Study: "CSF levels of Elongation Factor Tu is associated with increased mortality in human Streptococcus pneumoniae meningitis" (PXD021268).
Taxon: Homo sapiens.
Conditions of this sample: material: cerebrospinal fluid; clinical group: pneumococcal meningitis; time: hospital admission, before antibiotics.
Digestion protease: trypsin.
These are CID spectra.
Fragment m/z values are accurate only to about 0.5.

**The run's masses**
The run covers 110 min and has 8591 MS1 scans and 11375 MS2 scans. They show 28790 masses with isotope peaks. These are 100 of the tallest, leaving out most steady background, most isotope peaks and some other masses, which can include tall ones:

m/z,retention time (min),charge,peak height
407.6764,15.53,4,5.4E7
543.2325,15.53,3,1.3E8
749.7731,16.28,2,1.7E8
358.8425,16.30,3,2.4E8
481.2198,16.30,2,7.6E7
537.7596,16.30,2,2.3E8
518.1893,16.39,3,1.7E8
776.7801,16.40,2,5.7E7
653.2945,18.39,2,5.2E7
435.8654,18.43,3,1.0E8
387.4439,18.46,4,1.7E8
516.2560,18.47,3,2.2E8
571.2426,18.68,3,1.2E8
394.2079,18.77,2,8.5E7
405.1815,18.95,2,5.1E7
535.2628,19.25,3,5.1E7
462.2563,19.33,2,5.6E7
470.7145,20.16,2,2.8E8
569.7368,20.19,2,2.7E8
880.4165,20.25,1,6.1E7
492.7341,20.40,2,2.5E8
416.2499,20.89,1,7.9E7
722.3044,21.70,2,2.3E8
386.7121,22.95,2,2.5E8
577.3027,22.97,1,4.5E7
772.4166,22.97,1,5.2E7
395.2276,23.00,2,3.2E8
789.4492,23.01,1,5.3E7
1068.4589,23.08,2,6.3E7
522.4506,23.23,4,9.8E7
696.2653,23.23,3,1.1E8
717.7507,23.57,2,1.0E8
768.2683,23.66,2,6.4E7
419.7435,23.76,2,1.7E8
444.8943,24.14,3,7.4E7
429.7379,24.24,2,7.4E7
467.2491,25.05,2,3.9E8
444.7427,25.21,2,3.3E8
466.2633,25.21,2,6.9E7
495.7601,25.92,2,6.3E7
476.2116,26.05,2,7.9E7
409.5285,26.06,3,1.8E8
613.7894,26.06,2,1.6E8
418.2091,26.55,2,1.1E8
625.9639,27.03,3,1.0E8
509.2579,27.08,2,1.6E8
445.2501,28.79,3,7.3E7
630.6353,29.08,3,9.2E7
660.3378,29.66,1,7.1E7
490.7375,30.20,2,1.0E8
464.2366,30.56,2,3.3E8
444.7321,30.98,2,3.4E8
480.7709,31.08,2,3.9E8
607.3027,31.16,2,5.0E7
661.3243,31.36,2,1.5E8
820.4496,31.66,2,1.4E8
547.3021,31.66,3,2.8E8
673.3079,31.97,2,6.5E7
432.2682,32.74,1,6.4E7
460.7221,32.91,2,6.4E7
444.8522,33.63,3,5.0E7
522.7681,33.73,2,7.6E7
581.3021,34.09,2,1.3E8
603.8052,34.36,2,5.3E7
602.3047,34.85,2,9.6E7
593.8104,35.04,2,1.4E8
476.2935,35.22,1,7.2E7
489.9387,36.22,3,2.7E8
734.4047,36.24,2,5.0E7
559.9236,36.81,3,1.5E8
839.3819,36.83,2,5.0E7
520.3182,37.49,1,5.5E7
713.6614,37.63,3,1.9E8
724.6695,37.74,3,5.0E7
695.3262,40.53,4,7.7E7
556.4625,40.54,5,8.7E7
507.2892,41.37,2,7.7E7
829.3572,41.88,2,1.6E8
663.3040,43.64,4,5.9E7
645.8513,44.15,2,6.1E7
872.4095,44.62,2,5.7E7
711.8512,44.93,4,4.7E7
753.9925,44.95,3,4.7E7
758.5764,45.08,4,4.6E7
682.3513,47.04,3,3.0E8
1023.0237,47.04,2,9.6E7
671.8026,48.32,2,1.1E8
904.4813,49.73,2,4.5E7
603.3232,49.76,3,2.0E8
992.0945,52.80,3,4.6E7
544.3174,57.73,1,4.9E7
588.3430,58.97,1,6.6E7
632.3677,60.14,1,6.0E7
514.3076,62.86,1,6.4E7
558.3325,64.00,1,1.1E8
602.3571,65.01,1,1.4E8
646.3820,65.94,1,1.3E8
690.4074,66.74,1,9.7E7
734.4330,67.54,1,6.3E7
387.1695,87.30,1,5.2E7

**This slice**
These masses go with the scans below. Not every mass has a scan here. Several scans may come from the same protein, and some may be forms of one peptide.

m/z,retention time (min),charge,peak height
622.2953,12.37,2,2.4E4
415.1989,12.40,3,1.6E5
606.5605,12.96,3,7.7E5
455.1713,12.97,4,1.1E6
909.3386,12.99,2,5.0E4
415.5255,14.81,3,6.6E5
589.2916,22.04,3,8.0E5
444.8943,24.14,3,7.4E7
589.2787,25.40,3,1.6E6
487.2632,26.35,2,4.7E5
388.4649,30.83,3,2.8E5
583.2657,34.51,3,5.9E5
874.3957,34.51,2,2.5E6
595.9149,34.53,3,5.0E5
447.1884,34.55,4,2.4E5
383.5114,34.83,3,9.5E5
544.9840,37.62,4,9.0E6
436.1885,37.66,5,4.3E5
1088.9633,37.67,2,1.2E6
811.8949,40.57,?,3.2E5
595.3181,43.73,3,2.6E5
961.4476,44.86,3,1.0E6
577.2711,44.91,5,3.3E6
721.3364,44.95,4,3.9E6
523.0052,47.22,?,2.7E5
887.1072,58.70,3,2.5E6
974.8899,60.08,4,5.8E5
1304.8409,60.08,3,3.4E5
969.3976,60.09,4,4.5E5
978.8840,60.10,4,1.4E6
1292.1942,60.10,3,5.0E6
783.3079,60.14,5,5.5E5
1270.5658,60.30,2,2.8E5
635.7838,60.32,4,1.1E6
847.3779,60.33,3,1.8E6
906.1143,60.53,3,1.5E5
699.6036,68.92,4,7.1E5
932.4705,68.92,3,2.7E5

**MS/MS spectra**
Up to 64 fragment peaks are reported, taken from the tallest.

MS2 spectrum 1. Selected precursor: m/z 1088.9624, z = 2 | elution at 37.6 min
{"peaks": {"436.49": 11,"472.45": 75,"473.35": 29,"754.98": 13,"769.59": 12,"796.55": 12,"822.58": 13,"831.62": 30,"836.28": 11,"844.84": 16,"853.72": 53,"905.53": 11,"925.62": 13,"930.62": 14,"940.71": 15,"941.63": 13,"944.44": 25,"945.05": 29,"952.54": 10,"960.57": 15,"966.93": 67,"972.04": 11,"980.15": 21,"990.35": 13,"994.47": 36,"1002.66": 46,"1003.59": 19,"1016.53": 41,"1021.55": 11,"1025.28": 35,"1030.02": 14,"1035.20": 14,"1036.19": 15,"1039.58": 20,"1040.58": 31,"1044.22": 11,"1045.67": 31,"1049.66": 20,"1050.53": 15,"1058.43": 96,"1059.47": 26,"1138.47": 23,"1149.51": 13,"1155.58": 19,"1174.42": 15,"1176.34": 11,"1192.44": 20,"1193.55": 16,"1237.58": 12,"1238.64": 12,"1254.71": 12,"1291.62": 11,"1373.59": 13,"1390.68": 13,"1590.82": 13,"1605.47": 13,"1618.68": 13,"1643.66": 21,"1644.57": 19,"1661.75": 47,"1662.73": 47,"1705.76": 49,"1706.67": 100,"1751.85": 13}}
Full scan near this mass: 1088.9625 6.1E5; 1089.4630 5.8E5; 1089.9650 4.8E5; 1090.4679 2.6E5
Assigned peaks: y4 472.45; y8 940.71; y9 1039.58; y10 1192.44; y11 1291.62; y12 1390.68; y16 2+ 925.62; b10 1138.47; b11 1237.58; b14 1590.82; b15 1705.76; y9-H2O 1021.55; y12-NH3 1373.59; b7-H2O 769.59; y7 or b15 2+ 853.72; y4 isotope 473.35; y10 isotope 1193.55; b11 isotope 1238.64
Interpretation: TPEVTC[+57.0215]VVVDVSHEDPEVK with a calcium ion in place of two protons (+37.947 Da) (unlocalised)
P(correct): 90%

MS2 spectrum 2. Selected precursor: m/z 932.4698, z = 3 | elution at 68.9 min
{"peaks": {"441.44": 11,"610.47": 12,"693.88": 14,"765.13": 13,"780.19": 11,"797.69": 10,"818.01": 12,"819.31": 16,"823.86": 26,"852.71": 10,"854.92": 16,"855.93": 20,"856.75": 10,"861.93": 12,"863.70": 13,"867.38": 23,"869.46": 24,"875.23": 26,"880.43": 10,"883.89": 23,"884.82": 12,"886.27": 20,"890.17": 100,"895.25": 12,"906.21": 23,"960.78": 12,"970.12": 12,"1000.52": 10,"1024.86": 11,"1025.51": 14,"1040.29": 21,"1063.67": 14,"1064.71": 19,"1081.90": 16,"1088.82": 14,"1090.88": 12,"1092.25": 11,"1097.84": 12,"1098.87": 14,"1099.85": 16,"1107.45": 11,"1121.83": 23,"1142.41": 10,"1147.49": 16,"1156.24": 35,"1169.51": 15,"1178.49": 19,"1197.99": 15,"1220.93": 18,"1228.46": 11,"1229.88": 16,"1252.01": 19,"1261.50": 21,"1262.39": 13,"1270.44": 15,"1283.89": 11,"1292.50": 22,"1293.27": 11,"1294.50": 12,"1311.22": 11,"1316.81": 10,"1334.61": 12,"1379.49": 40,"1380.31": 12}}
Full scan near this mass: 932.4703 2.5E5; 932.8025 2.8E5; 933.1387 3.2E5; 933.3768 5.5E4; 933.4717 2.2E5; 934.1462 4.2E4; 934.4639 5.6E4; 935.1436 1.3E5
Assigned peaks: y17 2+ 1064.71; y21 2+ 1292.50; b9 1063.67; b10 2+ 610.47; b11 1334.61; b18 2+ 1040.29; b19 2+ 1121.83; b21 2+ 1252.01; y3 or b4 441.44; y19 2+ or b20 2+ 1178.49
Interpretation: IVDLVKELDRDTVFALVNYIFFK with a calcium ion in place of two protons (+37.947 Da); the site is not settled
P(correct): 90%

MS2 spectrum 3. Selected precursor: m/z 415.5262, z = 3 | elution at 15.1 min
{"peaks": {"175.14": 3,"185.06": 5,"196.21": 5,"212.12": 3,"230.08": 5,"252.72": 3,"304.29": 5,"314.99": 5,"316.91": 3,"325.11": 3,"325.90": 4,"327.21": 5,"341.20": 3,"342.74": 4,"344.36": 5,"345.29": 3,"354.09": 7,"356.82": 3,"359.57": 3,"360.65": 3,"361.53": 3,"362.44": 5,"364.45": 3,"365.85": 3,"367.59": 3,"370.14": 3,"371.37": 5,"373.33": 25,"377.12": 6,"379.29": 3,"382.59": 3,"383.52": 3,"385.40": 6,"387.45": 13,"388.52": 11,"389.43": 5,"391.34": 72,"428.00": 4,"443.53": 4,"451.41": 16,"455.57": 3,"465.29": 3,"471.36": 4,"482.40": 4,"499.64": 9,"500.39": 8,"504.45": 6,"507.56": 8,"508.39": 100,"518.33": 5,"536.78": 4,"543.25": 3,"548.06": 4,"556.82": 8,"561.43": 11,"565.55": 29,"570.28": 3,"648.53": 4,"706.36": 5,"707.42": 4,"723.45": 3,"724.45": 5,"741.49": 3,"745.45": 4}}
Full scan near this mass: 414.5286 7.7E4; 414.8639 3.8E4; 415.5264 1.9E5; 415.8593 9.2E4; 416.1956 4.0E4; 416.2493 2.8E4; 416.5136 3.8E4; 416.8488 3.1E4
Assigned peaks: y2 304.29; y3 391.34; y4 504.45; y5 561.43; y6 648.53; y7 745.45; y8 2+ 451.41; y9 2+ 508.39; b7 741.49; y10-H2O 2+ 556.82; y7 2+ or y3-H2O 373.33
Interpretation: NN[+0.9840]NRPSGISER
P(correct): 45%
Other candidates: N[+0.9840]NNRPSGISER (prob. 40%); NNN[+0.9840]RPSGISER (prob. 15%)
Positional isomers that this scan does not fully resolve.

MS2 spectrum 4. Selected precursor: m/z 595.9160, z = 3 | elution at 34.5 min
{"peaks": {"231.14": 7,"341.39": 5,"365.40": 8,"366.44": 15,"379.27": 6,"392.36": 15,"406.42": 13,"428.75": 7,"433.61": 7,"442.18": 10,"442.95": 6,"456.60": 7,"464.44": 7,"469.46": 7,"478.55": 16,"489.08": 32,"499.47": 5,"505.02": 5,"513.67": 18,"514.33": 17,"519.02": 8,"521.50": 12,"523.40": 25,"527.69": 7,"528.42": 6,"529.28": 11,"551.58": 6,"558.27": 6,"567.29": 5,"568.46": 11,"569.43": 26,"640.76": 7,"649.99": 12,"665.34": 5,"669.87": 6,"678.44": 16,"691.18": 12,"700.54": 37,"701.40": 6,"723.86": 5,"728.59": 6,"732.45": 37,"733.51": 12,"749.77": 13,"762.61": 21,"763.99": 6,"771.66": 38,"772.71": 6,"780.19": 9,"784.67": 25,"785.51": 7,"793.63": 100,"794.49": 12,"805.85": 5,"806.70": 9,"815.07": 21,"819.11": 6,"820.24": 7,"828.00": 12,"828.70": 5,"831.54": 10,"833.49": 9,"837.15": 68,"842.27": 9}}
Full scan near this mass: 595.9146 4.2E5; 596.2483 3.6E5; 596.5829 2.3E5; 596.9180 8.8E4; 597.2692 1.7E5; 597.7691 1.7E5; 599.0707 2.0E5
Assigned peaks: y3 406.42; y4 569.43; y5 732.45; y6 831.54; y11 2+ 649.99; y12 2+ 700.54; y14 2+ 793.63; y15 2+ 837.15; b8 2+ 392.36; b10 2+ 478.55; b13 2+ 691.18; b15 2+ 806.70; b11-H2O 2+ 519.02; y5 isotope 733.51
Interpretation: LSSVTAADTAVYYC[+57.0215]AR with a calcium ion in place of two protons (+37.947 Da) (unlocalised)
P(correct): 90%

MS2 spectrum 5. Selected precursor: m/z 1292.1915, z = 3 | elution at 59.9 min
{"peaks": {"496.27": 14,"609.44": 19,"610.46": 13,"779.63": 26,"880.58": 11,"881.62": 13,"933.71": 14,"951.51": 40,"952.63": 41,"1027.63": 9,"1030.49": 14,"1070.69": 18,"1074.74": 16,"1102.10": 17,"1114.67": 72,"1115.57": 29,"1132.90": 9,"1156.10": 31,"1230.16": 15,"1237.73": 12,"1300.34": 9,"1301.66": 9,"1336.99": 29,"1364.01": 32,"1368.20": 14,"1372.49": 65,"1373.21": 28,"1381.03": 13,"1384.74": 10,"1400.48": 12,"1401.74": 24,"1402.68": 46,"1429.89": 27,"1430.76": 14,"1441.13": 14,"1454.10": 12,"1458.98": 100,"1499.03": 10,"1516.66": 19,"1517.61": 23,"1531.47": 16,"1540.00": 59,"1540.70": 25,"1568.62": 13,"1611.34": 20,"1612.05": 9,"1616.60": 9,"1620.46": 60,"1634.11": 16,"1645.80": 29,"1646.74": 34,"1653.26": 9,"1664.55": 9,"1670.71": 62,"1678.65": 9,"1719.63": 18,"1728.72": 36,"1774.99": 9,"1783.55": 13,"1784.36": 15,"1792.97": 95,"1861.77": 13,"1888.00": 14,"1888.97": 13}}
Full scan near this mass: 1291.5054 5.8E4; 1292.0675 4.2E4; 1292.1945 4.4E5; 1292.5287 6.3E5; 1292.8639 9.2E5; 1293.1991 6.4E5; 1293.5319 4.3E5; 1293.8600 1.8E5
Assigned peaks: y4 496.27; y5 609.44; y8 880.58; y9 951.51; y10 1114.67; y12 1401.74; y13 1516.66; y14 1645.80; y15 1774.99; y16 1888.00; y18 2+ 1070.69; y24 2+ 1336.99; y25 2+ 1372.49; y26 2+ 1429.89; y28 2+ 1540.00; y30 2+ 1670.71; b22 2+ 1237.73; b24 2+ 1381.03; b29 2+ 1634.11; y12-NH3 1384.74; b13-H2O 1400.48; b28-NH3 2+ or b28-H2O 2+ 1568.62; y13 isotope 1517.61; y14 isotope 1646.74; y16 isotope 1888.97
Interpretation: YQEDTC[+57.0215]YGDAGSAFAVHDLEEDTWYATGILSFDK
P(correct): 99%

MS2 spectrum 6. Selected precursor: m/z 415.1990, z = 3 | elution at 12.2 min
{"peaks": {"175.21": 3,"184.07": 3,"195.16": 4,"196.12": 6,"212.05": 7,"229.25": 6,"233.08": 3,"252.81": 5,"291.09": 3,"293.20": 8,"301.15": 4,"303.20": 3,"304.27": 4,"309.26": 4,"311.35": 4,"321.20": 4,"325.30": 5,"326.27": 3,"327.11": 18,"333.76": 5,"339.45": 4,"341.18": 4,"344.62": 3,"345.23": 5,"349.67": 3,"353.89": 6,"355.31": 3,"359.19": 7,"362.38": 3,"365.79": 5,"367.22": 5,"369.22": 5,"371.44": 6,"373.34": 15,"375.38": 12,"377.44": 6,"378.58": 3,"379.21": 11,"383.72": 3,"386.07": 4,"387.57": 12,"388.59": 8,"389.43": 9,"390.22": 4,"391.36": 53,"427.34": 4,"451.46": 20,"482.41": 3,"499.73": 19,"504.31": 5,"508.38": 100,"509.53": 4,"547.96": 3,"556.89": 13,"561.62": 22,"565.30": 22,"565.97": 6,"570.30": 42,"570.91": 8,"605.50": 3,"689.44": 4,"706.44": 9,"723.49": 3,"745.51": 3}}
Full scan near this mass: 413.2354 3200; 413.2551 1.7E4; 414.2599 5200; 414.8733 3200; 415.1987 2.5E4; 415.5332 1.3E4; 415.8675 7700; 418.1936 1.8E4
Assigned peaks: y3 391.36; y5 561.62; y8 2+ 451.46; y9 2+ 508.38; y10 2+ 565.30; b2 229.25; y7 2+ or y3-H2O 373.34; y9-H2O 2+ or b4 499.73
Interpretation: NNNRPSGISER
P(correct): 99%

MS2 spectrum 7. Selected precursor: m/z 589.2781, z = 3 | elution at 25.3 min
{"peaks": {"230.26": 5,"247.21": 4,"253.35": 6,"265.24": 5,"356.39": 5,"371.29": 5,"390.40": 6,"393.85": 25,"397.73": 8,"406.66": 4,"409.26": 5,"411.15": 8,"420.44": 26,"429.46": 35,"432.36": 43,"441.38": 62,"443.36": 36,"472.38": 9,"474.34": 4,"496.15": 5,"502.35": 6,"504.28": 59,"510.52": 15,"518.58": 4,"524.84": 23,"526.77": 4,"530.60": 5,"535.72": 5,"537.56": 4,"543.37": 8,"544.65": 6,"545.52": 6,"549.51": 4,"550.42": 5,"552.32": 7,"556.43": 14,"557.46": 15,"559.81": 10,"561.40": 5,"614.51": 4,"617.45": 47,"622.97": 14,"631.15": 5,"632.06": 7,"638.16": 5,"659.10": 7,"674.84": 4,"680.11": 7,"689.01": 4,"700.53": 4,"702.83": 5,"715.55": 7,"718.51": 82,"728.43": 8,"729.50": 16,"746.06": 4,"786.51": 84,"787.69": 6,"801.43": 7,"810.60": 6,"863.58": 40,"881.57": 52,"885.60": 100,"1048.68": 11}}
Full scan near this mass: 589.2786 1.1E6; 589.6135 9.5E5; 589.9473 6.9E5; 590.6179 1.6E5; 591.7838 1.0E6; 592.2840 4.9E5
Assigned peaks: y3 390.40; y4 504.28; y5 617.45; y6 718.51; y7 881.57; y7 2+ 441.38; b4 557.46; b5 614.51; b6 729.50; b7 786.51; b7 2+ 393.85; b8 885.60; b8 2+ 443.36; b9 1048.68; b9 2+ 524.84; b11 2+ 632.06; b12 2+ 689.01; b13 2+ 746.06; b14 2+ 810.60; y6-H2O 700.53; y7-H2O 2+ 432.36; y9-H2O 2+ 510.52; b11-H2O 2+ 622.97; b7 isotope 787.69
Interpretation: [+57.0215]-LRTEGDGVYTLNNEK
P(correct): 55%
Other candidates: LRTE[+57.0215]GDGVYTLNNEK (prob. 25%); LRTEGD[+57.0215]GVYTLNNEK (prob. 10%)
Positional isomers that this scan does not fully resolve.

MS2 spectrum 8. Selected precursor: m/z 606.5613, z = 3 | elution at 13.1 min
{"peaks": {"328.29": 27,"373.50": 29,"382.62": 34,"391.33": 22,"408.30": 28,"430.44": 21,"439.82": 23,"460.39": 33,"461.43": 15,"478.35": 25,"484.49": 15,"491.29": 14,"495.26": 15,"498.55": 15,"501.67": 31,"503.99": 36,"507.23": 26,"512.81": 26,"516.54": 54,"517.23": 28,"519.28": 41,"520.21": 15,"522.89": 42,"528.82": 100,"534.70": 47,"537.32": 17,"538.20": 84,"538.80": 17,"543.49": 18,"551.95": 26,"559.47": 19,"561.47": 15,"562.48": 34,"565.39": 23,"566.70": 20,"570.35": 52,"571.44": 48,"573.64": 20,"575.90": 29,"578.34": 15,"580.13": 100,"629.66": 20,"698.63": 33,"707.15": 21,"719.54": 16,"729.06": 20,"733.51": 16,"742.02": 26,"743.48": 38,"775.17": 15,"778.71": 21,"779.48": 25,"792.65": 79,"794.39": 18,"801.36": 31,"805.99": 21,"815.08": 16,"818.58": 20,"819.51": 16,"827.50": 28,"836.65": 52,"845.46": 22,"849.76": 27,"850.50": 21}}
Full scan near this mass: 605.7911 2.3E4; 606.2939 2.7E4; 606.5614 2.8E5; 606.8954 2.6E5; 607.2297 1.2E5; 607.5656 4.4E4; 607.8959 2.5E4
Assigned peaks: y3 408.30; y6 743.48; y8 2+ 512.81; y9 2+ 570.35; y13 2+ 801.36; y13 3+ 534.70; b7 794.39; b9 2+ 538.20; b13 2+ 779.48; b14 2+ 836.65; y4-H2O 491.29
Interpretation: TDTSHHDQDHPTFNK with a calcium ion in place of two protons (+37.947 Da); the site is not settled
P(correct): 90%

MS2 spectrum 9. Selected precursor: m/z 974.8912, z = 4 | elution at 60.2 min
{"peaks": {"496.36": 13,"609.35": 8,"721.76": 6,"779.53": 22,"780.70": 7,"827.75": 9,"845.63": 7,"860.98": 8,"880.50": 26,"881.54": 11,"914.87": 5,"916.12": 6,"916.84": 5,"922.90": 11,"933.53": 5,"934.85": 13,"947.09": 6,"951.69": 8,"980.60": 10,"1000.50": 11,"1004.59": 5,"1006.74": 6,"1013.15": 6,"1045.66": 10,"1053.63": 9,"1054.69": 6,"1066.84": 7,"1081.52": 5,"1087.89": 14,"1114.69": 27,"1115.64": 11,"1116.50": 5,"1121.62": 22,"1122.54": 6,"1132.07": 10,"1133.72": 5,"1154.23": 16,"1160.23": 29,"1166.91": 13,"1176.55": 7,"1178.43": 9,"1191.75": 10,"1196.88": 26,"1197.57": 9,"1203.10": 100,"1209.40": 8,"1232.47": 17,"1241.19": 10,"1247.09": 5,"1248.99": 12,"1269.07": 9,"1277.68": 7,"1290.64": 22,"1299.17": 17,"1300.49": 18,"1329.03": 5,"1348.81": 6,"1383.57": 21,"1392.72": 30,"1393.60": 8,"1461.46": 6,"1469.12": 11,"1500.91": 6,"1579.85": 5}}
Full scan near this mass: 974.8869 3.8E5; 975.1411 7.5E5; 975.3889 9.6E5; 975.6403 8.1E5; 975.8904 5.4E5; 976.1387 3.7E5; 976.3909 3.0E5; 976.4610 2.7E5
Assigned peaks: y4 496.36; y5 609.35; y7 779.53; y8 880.50; y9 951.69; y10 1114.69; y11 1300.49; y17 2+ 1013.15; y18 2+ 1081.52; y20 2+ 1166.91; y27 2+ 1469.12; y29 3+ 1087.89; b23 2+ 1299.17; y9-H2O 933.53; a11 1232.47; y7 isotope 780.70; y8 isotope 881.54; y10 isotope 1115.64
Interpretation: YQEDTC[+57.0215]YGDAGSAFAVHDLEEDTWYATGILSFDK and a sodium ion in place of a proton (+21.982 Da), position not fixed by the fragments
P(correct): 40%

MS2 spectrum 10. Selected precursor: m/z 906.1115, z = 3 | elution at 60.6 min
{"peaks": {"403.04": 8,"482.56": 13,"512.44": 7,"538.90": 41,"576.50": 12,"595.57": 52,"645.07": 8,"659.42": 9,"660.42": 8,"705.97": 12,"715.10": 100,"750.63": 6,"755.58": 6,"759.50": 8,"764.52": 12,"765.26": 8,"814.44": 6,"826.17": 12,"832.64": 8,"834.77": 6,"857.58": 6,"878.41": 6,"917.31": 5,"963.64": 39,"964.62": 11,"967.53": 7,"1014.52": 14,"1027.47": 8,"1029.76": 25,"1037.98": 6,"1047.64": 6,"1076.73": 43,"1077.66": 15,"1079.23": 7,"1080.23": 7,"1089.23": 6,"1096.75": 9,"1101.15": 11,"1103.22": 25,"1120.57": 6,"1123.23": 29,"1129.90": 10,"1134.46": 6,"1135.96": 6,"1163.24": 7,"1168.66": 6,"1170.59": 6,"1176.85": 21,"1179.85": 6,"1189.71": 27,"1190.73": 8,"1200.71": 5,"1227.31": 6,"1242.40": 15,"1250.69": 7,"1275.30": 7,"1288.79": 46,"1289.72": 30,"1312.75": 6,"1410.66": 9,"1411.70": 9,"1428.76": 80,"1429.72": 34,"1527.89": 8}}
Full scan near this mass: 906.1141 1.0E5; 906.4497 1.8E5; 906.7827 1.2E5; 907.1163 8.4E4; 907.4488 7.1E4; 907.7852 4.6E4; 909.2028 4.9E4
Assigned peaks: y4 512.44; y5 659.42; y8 1014.52; y12 1428.76; y12 2+ 715.10; y13 1527.89; y13 2+ 764.52; b7 963.64; b7 2+ 482.56; b8 1076.73; b8 2+ 538.90; b9 1189.71; b9 2+ 595.57; b10 1288.79; b10 2+ 645.07; b17 2+ 1029.76; b18 2+ 1103.22; b19 2+ 1176.85; b20 2+ 1242.40; y12-NH3 1411.70; y12-H2O 2+ 705.97; b6-H2O 814.44; b7 isotope 964.62; b8 isotope 1077.66; b10 isotope 1289.72; y12 isotope 1429.72
Interpretation: [+57.0215]-FNRPFLMIIVPTDTQNIFFMSK
P(correct): 35%

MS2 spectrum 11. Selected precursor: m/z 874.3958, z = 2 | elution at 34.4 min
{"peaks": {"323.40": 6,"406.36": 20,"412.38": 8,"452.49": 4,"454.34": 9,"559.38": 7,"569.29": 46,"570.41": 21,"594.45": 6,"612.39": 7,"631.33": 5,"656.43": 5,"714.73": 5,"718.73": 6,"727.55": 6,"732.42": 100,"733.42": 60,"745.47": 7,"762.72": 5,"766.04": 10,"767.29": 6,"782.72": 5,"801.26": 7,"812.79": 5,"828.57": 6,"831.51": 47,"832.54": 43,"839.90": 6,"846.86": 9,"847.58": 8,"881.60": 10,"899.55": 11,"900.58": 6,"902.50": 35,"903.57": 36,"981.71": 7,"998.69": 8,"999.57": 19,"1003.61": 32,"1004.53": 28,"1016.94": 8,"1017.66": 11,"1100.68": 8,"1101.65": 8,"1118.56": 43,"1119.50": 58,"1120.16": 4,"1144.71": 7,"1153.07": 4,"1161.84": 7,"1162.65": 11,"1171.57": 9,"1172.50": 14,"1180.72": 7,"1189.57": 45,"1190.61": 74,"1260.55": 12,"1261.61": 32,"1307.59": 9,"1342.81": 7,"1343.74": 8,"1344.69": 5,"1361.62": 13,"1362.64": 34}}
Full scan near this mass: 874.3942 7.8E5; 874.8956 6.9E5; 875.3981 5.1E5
Relative to scan 4, this peptide measures about 37.95 Da lighter. Shared peaks include scan 4's y3, y4, y5 and y6.
Assigned peaks: y3 406.36; y4 569.29; y5 732.42; y6 831.51; y7 902.50; y8 1003.61; y9 1118.56; y10 1189.57; y11 1260.55; y12 1361.62; b6 559.38; b8 745.47; b13 1342.81; y10-H2O 1171.57; y10-NH3 1172.50; y12-H2O 1343.74; b7-H2O 612.39; b8-H2O 727.55; b9-H2O 828.57; b10-H2O 899.55; b11-H2O 998.69; b11-NH3 999.57; b12-NH3 1162.65; y4 isotope 570.41; y5 isotope 733.42; b10-H2O isotope 900.58
Interpretation: LSSVTAADTAVYYC[+57.0215]AR
P(correct): 99%

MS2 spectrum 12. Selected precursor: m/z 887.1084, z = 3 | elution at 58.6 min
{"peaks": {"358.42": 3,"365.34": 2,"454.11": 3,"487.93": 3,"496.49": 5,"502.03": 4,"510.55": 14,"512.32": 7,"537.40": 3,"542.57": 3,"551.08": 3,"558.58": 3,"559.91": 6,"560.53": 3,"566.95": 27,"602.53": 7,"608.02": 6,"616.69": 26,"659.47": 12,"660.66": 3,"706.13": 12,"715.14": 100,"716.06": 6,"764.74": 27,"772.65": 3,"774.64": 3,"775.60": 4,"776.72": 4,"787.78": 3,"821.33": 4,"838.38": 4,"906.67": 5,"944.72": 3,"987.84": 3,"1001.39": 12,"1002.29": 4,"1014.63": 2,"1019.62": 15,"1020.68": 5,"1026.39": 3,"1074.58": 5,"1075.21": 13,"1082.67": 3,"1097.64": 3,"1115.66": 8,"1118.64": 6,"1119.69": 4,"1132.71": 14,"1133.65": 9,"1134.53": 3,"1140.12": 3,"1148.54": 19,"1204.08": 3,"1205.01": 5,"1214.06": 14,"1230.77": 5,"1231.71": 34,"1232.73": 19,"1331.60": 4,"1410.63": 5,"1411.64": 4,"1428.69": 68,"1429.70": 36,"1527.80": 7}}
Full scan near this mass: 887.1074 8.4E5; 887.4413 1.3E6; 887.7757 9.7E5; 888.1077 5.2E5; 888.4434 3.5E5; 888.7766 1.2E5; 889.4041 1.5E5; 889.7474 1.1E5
Assigned peaks: y3 365.34; y4 512.32; y5 659.47; y8 1014.63; y10 1230.77; y11 1331.60; y12 1428.69; y12 2+ 715.14; y13 1527.80; b6 775.60; b7 906.67; b8 1019.62; b8 2+ 510.55; b9 1132.71; b9 2+ 566.95; b10 1231.71; b10 2+ 616.69; b16 2+ 944.72; b17 2+ 1001.39; b18 2+ 1074.58; b19 2+ 1148.54; b20 2+ 1214.06; y9-H2O 1097.64; y12-H2O 2+ 706.13; y13 2+ or b13-NH3 2+ 764.74; y5 isotope 660.66; b8 isotope 1020.68; b9 isotope 1133.65; b10 isotope 1232.73; y12 isotope 1429.70
Interpretation: FNRPFLMIIVPTDTQNIFFMSK
P(correct): 99%

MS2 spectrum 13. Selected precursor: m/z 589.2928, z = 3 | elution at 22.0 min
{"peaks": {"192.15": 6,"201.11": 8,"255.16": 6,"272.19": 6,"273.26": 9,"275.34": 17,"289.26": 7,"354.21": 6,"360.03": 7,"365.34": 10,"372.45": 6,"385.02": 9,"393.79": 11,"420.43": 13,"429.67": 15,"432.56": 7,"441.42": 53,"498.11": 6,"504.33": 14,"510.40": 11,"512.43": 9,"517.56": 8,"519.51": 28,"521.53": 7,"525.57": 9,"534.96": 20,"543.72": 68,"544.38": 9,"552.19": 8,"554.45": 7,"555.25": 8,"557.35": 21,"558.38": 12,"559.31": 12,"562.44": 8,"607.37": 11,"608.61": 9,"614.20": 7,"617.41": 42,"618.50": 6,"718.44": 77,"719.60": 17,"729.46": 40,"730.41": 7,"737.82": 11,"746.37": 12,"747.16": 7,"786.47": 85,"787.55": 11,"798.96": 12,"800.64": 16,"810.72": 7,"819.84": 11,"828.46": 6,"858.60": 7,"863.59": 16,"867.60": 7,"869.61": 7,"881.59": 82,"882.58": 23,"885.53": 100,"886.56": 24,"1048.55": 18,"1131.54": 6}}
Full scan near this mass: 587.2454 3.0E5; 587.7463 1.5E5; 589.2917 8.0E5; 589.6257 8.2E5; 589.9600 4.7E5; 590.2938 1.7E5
Assigned peaks: y2 275.34; y4 504.33; y5 617.41; y6 718.44; y7 881.59; y7 2+ 441.42; y9 2+ 519.51; b4 557.35; b6 729.46; b6 2+ 365.34; b7 786.47; b7 2+ 393.79; b8 885.53; b9 1048.55; b13 2+ 746.37; b14 2+ 810.72; y9-H2O 2+ 510.40; b10-H2O 1131.54; y10 3+ or b7-H2O 2+ 385.02; y5 isotope 618.50; y6 isotope 719.60; b6 isotope 730.41; b7 isotope 787.55; y7 isotope 882.58; b8 isotope 886.56
Interpretation: [+57.0215]-LRTEGDGVYTLNDKK
P(correct): 45%
Other candidates: LRTE[+57.0215]GDGVYTLNDKK (prob. 20%)
Positional isomers that this scan does not fully resolve.

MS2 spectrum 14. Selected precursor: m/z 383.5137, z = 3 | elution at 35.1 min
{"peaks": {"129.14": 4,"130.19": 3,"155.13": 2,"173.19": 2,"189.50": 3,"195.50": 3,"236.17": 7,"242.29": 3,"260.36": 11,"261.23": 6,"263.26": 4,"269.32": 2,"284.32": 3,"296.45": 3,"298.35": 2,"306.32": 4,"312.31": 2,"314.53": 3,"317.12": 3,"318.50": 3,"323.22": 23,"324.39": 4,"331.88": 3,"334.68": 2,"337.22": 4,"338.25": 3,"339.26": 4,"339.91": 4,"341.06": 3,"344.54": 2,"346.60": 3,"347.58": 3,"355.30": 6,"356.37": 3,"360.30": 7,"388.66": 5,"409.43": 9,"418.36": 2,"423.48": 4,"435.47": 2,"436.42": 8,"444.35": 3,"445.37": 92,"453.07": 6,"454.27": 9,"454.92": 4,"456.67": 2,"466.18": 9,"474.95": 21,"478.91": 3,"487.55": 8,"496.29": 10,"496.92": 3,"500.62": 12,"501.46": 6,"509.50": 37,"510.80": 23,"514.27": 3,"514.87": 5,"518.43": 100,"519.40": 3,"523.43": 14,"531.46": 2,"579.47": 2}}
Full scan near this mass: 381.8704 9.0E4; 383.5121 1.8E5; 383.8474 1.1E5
Assigned peaks: -
Interpretation: unknown

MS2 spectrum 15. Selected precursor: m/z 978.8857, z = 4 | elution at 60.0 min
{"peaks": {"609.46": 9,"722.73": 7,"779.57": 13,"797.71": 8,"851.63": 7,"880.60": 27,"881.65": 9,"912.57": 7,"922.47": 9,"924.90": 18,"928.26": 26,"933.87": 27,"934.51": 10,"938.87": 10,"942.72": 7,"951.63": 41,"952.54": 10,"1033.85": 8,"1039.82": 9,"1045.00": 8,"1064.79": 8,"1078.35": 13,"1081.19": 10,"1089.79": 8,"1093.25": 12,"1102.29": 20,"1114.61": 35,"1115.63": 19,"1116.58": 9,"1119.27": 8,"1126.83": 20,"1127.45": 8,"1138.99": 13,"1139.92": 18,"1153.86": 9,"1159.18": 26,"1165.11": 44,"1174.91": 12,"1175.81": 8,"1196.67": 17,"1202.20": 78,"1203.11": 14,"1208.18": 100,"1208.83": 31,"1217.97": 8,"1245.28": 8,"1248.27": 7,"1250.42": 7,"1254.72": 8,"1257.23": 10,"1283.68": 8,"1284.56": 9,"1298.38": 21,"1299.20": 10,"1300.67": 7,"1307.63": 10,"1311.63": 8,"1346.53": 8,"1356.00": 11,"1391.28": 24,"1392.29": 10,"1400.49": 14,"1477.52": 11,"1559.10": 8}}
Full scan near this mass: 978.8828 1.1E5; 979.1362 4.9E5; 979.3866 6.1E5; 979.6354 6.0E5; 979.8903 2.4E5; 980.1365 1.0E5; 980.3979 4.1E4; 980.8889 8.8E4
Compared with scan 5, the neutral mass is about 37.96 Da heavier. The peaks in common include scan 5's y5, y8, y9 and y10. Shifted by that mass, divided by the ion's charge: that scan's y18 2+ to 1089.79, y24 2+ to 1356.00.
Assigned peaks: y5 609.46; y7 779.57; y8 880.60; y9 951.63; y10 1114.61; y11 1300.67; y18 2+ 1089.79; y19 2+ 1138.99; y20 2+ 1174.91; y21 2+ 1248.27; y24 2+ 1356.00; y27 2+ 1477.52; y28 3+ 1039.82; y30 3+ 1126.83; y31 3+ 1165.11; y32 3+ 1208.18; y22 2+ or y11-NH3 1283.68; y25 2+ or b24-H2O 2+ 1391.28; y8 isotope 881.65; y9 isotope 952.54
Interpretation: YQEDTC[+57.0215]YGDAGSAFAVHDLEEDTWYATGILSFDK with a calcium ion in place of two protons (+37.947 Da) (unlocalised)
P(correct): 90%

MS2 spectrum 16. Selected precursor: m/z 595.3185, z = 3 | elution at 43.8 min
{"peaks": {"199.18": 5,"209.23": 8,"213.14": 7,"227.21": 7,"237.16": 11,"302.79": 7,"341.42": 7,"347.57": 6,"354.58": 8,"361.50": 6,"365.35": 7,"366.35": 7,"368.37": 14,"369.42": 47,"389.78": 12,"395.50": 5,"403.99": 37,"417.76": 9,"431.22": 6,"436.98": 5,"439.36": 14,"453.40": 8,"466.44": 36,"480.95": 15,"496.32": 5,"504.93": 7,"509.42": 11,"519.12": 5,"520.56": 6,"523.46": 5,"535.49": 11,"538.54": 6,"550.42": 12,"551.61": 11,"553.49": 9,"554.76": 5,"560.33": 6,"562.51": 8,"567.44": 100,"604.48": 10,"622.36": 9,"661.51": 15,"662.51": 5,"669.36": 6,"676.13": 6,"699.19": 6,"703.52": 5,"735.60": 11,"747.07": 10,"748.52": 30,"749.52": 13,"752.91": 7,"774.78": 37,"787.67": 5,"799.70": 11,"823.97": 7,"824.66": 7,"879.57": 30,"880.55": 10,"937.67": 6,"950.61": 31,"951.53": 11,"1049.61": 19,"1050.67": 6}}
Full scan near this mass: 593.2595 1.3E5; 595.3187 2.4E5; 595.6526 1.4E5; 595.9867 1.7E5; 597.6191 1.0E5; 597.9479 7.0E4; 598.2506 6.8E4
Assigned peaks: y5 661.51; y6 748.52; y7 879.57; y8 950.61; y9 1049.61; y14 2+ 774.78; b2 237.16; b5 509.42; b6 622.36; b7 735.60; b7 2+ 368.37; b8 2+ 417.76; b9 2+ 453.40; b10 2+ 519.12; b11 2+ 562.51; b13 2+ 699.19; b13 3+ 466.44; b6-H2O 604.48; b11-H2O 2+ 553.49; a2 209.23; y5 isotope 662.51; y6 isotope 749.52; y7 isotope 880.55; y8 isotope 951.53; y9 isotope 1050.67
Interpretation: HVGSKLIVAMSSWLQK
P(correct): 99%

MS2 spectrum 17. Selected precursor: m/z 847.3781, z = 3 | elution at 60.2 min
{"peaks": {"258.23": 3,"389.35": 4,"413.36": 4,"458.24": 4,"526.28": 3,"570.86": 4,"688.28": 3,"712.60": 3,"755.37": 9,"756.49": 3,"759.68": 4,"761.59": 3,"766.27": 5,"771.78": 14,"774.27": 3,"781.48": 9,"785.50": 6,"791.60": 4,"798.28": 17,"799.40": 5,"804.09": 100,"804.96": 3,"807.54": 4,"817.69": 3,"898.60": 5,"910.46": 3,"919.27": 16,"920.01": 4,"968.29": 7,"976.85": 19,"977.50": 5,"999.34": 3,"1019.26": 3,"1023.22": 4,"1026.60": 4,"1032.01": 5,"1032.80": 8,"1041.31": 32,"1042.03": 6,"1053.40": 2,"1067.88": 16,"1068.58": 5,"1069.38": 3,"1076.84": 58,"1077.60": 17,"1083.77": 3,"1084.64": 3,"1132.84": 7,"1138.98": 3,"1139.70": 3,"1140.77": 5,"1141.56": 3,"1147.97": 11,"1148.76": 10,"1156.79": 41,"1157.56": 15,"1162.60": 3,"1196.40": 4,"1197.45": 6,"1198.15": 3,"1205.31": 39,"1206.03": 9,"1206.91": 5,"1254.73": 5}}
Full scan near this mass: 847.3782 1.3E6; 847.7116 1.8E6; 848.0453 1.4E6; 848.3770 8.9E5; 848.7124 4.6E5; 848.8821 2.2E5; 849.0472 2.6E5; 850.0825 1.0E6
Assigned peaks: y19 3+ 771.78; b17 2+ 1032.80; y2-H2O 258.23; y20-H2O 2+ 1205.31; y18 2+ or b18 2+ 1076.84; y19-H2O 2+ or y19-NH3 2+ 1147.97; y19 2+ or y9 1156.79
Interpretation: LDC[+57.0215]RHENTSSSPIQYEFSLTR
P(correct): 90%

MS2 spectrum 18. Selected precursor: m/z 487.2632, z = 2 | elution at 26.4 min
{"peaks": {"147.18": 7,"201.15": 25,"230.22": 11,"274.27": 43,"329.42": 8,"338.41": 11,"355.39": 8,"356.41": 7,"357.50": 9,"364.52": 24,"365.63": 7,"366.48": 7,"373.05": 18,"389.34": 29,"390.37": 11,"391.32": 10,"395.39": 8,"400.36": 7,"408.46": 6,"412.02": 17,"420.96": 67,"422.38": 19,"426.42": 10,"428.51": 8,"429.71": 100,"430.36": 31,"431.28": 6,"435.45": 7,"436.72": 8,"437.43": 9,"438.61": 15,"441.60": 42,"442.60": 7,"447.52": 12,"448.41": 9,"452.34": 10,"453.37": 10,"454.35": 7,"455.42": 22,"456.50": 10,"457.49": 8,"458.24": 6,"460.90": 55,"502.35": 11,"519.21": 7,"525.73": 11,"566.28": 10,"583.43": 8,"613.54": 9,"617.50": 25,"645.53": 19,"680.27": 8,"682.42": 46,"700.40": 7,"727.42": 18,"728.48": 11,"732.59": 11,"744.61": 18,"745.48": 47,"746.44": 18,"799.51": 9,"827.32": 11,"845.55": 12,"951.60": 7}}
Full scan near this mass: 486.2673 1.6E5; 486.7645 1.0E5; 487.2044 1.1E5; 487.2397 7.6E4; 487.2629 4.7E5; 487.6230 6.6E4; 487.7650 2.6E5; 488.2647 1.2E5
Assigned peaks: -
Interpretation: unknown

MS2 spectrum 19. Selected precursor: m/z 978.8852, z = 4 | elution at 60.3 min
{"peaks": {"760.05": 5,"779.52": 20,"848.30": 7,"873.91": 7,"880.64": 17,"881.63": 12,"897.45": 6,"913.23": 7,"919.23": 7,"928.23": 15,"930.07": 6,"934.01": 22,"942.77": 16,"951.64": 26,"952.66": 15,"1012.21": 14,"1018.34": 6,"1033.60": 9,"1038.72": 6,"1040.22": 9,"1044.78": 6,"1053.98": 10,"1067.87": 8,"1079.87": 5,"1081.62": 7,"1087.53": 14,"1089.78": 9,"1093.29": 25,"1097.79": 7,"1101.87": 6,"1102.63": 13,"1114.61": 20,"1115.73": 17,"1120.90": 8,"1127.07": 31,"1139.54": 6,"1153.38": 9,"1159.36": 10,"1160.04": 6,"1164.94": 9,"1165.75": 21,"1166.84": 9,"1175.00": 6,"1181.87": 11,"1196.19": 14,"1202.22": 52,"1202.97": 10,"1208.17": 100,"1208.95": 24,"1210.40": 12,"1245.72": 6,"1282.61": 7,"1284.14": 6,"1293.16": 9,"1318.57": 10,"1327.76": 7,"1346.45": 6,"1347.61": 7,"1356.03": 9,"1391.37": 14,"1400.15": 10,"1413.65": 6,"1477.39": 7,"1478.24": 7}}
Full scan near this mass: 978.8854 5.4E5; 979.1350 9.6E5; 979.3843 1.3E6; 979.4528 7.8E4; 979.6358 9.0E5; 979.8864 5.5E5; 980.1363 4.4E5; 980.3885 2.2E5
Assigned peaks: y7 779.52; y8 880.64; y9 951.64; y10 1114.61; y18 2+ 1089.78; y24 2+ 1356.03; y27 2+ 1477.39; y32 3+ 1208.17; b12 1347.61; b24 2+ 1400.15; y32-H2O 3+ 1202.22; b17-H2O 2+ or y25 3+ 928.23; y25 2+ or b24-H2O 2+ 1391.37; y8 isotope 881.63; y9 isotope 952.66
Interpretation: YQEDTC[+57.0215]YGDAGSAFAVHDLEEDTWYATGILSFDK plus a calcium ion in place of two protons (+37.947 Da), site not determined
P(correct): 40%

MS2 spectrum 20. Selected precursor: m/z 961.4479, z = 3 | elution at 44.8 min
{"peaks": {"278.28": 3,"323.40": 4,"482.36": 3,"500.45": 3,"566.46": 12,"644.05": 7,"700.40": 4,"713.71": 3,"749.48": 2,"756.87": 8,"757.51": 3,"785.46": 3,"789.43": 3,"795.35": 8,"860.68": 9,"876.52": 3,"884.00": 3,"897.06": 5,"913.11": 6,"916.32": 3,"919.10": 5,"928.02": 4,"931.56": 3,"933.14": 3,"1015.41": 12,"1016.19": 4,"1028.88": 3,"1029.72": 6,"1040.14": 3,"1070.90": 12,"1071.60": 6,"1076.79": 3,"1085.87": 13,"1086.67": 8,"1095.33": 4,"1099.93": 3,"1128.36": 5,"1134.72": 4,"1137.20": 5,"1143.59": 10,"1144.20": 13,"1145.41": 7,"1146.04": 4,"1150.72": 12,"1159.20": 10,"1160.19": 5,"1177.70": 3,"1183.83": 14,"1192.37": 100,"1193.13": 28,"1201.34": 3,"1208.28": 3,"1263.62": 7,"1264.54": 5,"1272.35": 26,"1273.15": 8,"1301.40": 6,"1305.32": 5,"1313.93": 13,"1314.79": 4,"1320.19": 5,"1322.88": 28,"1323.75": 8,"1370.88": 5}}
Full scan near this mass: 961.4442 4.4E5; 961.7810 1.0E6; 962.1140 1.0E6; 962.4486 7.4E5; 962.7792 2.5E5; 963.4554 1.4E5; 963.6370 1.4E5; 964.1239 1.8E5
Assigned peaks: y5 566.46; y12 1313.93; y13 1370.88; y19 2+ 1015.41; y20 2+ 1095.33; y21 2+ 1143.59; y22 2+ 1192.37; y23 2+ 1272.35; y24 2+ 1322.88; b4 500.45; b12 2+ 700.40; b14 2+ 785.46; b20 2+ 1085.87; b21 2+ 1159.20; b24 2+ 1320.19; y12 isotope 1314.79
Interpretation: THTC[+57.0215]PPC[+57.0215]PAPELLGGPSVFLFPPKPK with a calcium ion in place of two protons (+37.947 Da) (unlocalised)
P(correct): 90%

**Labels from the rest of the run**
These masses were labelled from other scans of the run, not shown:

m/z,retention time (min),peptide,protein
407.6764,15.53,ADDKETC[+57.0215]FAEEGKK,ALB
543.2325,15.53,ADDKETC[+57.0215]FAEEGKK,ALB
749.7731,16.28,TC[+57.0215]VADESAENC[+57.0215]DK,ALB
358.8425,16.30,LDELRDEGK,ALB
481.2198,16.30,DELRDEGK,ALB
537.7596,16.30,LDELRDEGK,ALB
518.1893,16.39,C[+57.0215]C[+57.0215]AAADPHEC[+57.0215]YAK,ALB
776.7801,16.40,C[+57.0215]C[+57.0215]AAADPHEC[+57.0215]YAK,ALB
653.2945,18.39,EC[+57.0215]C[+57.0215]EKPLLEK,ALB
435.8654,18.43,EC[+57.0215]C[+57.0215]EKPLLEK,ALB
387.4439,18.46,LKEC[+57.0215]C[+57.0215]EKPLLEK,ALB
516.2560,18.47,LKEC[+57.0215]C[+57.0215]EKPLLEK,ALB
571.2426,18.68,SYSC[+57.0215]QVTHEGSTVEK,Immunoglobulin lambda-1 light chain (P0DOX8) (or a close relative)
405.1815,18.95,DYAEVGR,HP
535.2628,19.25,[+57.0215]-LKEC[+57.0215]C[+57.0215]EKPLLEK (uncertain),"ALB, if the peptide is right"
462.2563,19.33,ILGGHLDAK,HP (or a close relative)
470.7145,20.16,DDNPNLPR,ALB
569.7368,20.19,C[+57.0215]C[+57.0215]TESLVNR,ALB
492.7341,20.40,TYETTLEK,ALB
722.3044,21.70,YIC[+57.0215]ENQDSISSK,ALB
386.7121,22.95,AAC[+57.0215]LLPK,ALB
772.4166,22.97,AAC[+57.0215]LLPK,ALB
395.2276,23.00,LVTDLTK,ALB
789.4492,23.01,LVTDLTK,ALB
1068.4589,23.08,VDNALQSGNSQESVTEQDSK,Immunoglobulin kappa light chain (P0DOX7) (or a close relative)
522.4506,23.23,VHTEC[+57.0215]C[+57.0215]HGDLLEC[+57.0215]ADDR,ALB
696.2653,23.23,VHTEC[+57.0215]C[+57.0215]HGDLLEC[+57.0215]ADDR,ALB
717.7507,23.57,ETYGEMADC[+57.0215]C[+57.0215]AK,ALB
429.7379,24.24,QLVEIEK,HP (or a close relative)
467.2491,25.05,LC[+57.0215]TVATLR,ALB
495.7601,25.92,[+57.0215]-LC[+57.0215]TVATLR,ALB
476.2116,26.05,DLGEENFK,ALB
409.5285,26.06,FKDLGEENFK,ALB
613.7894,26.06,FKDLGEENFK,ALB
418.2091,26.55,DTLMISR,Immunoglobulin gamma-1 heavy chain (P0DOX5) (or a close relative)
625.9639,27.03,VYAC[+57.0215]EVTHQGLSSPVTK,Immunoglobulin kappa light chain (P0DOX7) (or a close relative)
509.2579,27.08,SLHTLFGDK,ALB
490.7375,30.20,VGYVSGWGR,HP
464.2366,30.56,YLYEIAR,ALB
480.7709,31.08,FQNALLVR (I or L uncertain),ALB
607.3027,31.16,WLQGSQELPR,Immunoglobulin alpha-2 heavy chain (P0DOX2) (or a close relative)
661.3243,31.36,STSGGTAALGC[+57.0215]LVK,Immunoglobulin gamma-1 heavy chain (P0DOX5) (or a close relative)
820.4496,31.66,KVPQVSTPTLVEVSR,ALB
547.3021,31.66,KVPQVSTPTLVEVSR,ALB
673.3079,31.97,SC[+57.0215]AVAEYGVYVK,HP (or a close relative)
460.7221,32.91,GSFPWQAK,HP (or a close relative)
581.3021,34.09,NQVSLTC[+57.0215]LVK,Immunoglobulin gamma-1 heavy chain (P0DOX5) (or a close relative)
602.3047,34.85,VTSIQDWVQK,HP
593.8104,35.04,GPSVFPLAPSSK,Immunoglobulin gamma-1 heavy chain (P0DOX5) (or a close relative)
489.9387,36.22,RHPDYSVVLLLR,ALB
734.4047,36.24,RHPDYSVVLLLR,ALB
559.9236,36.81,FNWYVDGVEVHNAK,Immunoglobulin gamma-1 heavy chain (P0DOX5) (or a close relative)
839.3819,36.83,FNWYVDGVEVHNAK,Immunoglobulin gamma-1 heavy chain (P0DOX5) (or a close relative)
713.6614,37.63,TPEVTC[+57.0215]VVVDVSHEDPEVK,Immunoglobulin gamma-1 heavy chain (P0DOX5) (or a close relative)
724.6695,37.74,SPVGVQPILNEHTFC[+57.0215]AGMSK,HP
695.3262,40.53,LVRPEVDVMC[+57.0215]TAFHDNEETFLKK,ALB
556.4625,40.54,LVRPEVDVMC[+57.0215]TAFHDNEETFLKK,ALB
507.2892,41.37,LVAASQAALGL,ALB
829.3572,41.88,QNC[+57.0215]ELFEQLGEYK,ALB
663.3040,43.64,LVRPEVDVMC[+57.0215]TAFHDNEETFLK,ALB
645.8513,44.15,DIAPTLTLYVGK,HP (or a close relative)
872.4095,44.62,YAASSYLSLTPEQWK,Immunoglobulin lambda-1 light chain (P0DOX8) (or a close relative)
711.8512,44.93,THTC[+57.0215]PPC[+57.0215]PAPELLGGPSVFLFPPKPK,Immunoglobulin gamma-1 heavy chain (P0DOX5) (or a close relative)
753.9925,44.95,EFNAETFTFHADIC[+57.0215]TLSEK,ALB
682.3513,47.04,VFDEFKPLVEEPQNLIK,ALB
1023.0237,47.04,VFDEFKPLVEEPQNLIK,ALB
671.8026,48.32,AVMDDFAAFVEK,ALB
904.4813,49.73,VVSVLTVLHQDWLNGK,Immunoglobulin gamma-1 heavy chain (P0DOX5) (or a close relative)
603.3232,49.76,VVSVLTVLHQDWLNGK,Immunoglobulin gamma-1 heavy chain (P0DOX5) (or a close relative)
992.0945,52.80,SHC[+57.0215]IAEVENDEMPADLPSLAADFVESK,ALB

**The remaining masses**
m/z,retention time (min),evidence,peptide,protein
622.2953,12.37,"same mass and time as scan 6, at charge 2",NNNRPSGISER,IGLV10-54
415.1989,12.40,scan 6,NNNRPSGISER,IGLV10-54
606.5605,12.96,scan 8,"TDTSHHDQDHPTFNK plus a calcium ion in place of two protons (+37.947 Da), site not determined",SERPINA1
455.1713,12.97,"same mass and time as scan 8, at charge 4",TDTSHHDQDHPTFNK with a calcium ion in place of two protons (+37.947 Da) (unlocalised),SERPINA1
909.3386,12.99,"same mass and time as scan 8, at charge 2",TDTSHHDQDHPTFNK + a calcium ion in place of two protons (+37.947 Da) (site open),SERPINA1
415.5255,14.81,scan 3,NN[+0.9840]NRPSGISER (site uncertain),IGLV10-54
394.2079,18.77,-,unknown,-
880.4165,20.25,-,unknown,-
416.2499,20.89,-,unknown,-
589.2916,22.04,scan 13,[+57.0215]-LRTEGDGVYTLNDKK (only a guess),"HP (or a close relative), if the peptide is right"
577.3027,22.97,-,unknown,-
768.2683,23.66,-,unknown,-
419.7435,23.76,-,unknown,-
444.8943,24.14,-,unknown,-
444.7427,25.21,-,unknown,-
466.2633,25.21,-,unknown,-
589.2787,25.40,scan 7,[+57.0215]-LRTEGDGVYTLNNEK (site uncertain),HP
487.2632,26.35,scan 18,unknown,-
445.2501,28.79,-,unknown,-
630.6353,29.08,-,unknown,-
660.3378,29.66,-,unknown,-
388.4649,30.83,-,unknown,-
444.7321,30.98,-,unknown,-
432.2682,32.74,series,"probably an ethoxylated polymer, in a series with steps of C2H4O",-
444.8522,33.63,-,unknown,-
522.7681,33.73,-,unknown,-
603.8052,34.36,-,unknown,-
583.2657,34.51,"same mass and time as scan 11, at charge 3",LSSVTAADTAVYYC[+57.0215]AR,IGHV4-31 (or a close relative)
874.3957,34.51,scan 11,LSSVTAADTAVYYC[+57.0215]AR,IGHV4-31 (or a close relative)
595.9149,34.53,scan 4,LSSVTAADTAVYYC[+57.0215]AR with a calcium ion in place of two protons (+37.947 Da); the site is not settled,IGHV4-31 (or a close relative)
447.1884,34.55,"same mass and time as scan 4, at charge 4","LSSVTAADTAVYYC[+57.0215]AR, carrying a calcium ion in place of two protons (+37.947 Da) at an undetermined site",IGHV4-31 (or a close relative)
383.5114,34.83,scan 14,unknown,-
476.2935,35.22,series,"probably an ethoxylated polymer, in a series with steps of C2H4O",-
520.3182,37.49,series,"probably an ethoxylated polymer, in a series with steps of C2H4O",-
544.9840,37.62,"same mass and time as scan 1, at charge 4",TPEVTC[+57.0215]VVVDVSHEDPEVK with a calcium ion in place of two protons (+37.947 Da) (unlocalised),Immunoglobulin gamma-1 heavy chain (P0DOX5) (or a close relative)
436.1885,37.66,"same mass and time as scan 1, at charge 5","TPEVTC[+57.0215]VVVDVSHEDPEVK and a calcium ion in place of two protons (+37.947 Da), position not fixed by the fragments",Immunoglobulin gamma-1 heavy chain (P0DOX5) (or a close relative)
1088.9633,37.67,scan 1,TPEVTC[+57.0215]VVVDVSHEDPEVK + a calcium ion in place of two protons (+37.947 Da) (site open),Immunoglobulin gamma-1 heavy chain (P0DOX5) (or a close relative)
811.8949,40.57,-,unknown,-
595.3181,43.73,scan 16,HVGSKLIVAMSSWLQK,APOB
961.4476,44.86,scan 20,THTC[+57.0215]PPC[+57.0215]PAPELLGGPSVFLFPPKPK + a calcium ion in place of two protons (+37.947 Da) (site open),Immunoglobulin gamma-1 heavy chain (P0DOX5) (or a close relative)
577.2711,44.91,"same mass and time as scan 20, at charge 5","THTC[+57.0215]PPC[+57.0215]PAPELLGGPSVFLFPPKPK plus a calcium ion in place of two protons (+37.947 Da), site not determined",Immunoglobulin gamma-1 heavy chain (P0DOX5) (or a close relative)
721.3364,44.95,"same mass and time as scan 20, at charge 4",THTC[+57.0215]PPC[+57.0215]PAPELLGGPSVFLFPPKPK with a calcium ion in place of two protons (+37.947 Da); the site is not settled,Immunoglobulin gamma-1 heavy chain (P0DOX5) (or a close relative)
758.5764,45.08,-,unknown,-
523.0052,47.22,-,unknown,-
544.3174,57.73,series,"probably an ethoxylated polymer, in a series with steps of C2H4O",-
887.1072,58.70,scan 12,FNRPFLMIIVPTDTQNIFFMSK,SERPINA3
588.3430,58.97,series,"probably an ethoxylated polymer, in a series with steps of C2H4O",-
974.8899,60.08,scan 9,YQEDTC[+57.0215]YGDAGSAFAVHDLEEDTWYATGILSFDK + a sodium ion in place of a proton (+21.982 Da) (site open) (only a guess),"HP, if the peptide is right"
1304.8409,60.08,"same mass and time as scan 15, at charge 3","YQEDTC[+57.0215]YGDAGSAFAVHDLEEDTWYATGILSFDK and a calcium ion in place of two protons (+37.947 Da), position not fixed by the fragments",HP
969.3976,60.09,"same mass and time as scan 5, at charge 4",YQEDTC[+57.0215]YGDAGSAFAVHDLEEDTWYATGILSFDK,HP
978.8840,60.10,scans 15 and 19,YQEDTC[+57.0215]YGDAGSAFAVHDLEEDTWYATGILSFDK with a calcium ion in place of two protons (+37.947 Da); the site is not settled,HP
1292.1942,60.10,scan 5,YQEDTC[+57.0215]YGDAGSAFAVHDLEEDTWYATGILSFDK,HP
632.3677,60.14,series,"probably an ethoxylated polymer, in a series with steps of C2H4O",-
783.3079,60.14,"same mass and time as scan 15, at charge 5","YQEDTC[+57.0215]YGDAGSAFAVHDLEEDTWYATGILSFDK and a calcium ion in place of two protons (+37.947 Da), position not fixed by the fragments",HP
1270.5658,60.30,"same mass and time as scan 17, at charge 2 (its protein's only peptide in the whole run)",LDC[+57.0215]RHENTSSSPIQYEFSLTR,THY1 (rests on one peptide)
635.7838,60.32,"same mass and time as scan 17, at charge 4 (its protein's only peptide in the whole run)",LDC[+57.0215]RHENTSSSPIQYEFSLTR,THY1 (rests on one peptide)
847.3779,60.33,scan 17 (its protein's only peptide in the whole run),LDC[+57.0215]RHENTSSSPIQYEFSLTR,THY1 (rests on one peptide)
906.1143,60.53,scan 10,[+57.0215]-FNRPFLMIIVPTDTQNIFFMSK (only a guess),"SERPINA3, if the peptide is right"
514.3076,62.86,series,"probably an ethoxylated polymer, in a series with steps of C2H4O",-
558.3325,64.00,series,"probably an ethoxylated polymer, in a series with steps of C2H4O",-
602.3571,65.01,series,"probably an ethoxylated polymer, in a series with steps of C2H4O",-
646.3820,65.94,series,"probably an ethoxylated polymer, in a series with steps of C2H4O",-
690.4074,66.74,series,"probably an ethoxylated polymer, in a series with steps of C2H4O",-
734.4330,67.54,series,"probably an ethoxylated polymer, in a series with steps of C2H4O",-
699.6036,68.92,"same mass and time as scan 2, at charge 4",IVDLVKELDRDTVFALVNYIFFK with a calcium ion in place of two protons (+37.947 Da); the site is not settled,SERPINA1
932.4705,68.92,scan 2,"IVDLVKELDRDTVFALVNYIFFK, carrying a calcium ion in place of two protons (+37.947 Da) at an undetermined site",SERPINA1
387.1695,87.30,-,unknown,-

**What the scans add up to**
- Scans 1 and 20: 2 peptides of Immunoglobulin gamma-1 heavy chain (P0DOX5). These scans cover residues 225-250 and 258-276 of its 449 residues. Each could also come from a close relative.
- Scans 2 and 8: 2 peptides of Alpha-1-antitrypsin (SERPINA1, P01009). These scans cover residues 35-49 and 193-215 of its 418 residues.
- Scans 5, 7 and 15: 2 peptides of Haptoglobin (HP, P00738). These scans cover residues 117-131 and 346-379 of its 406 residues. Scans 9, 13 and 19 may belong here too.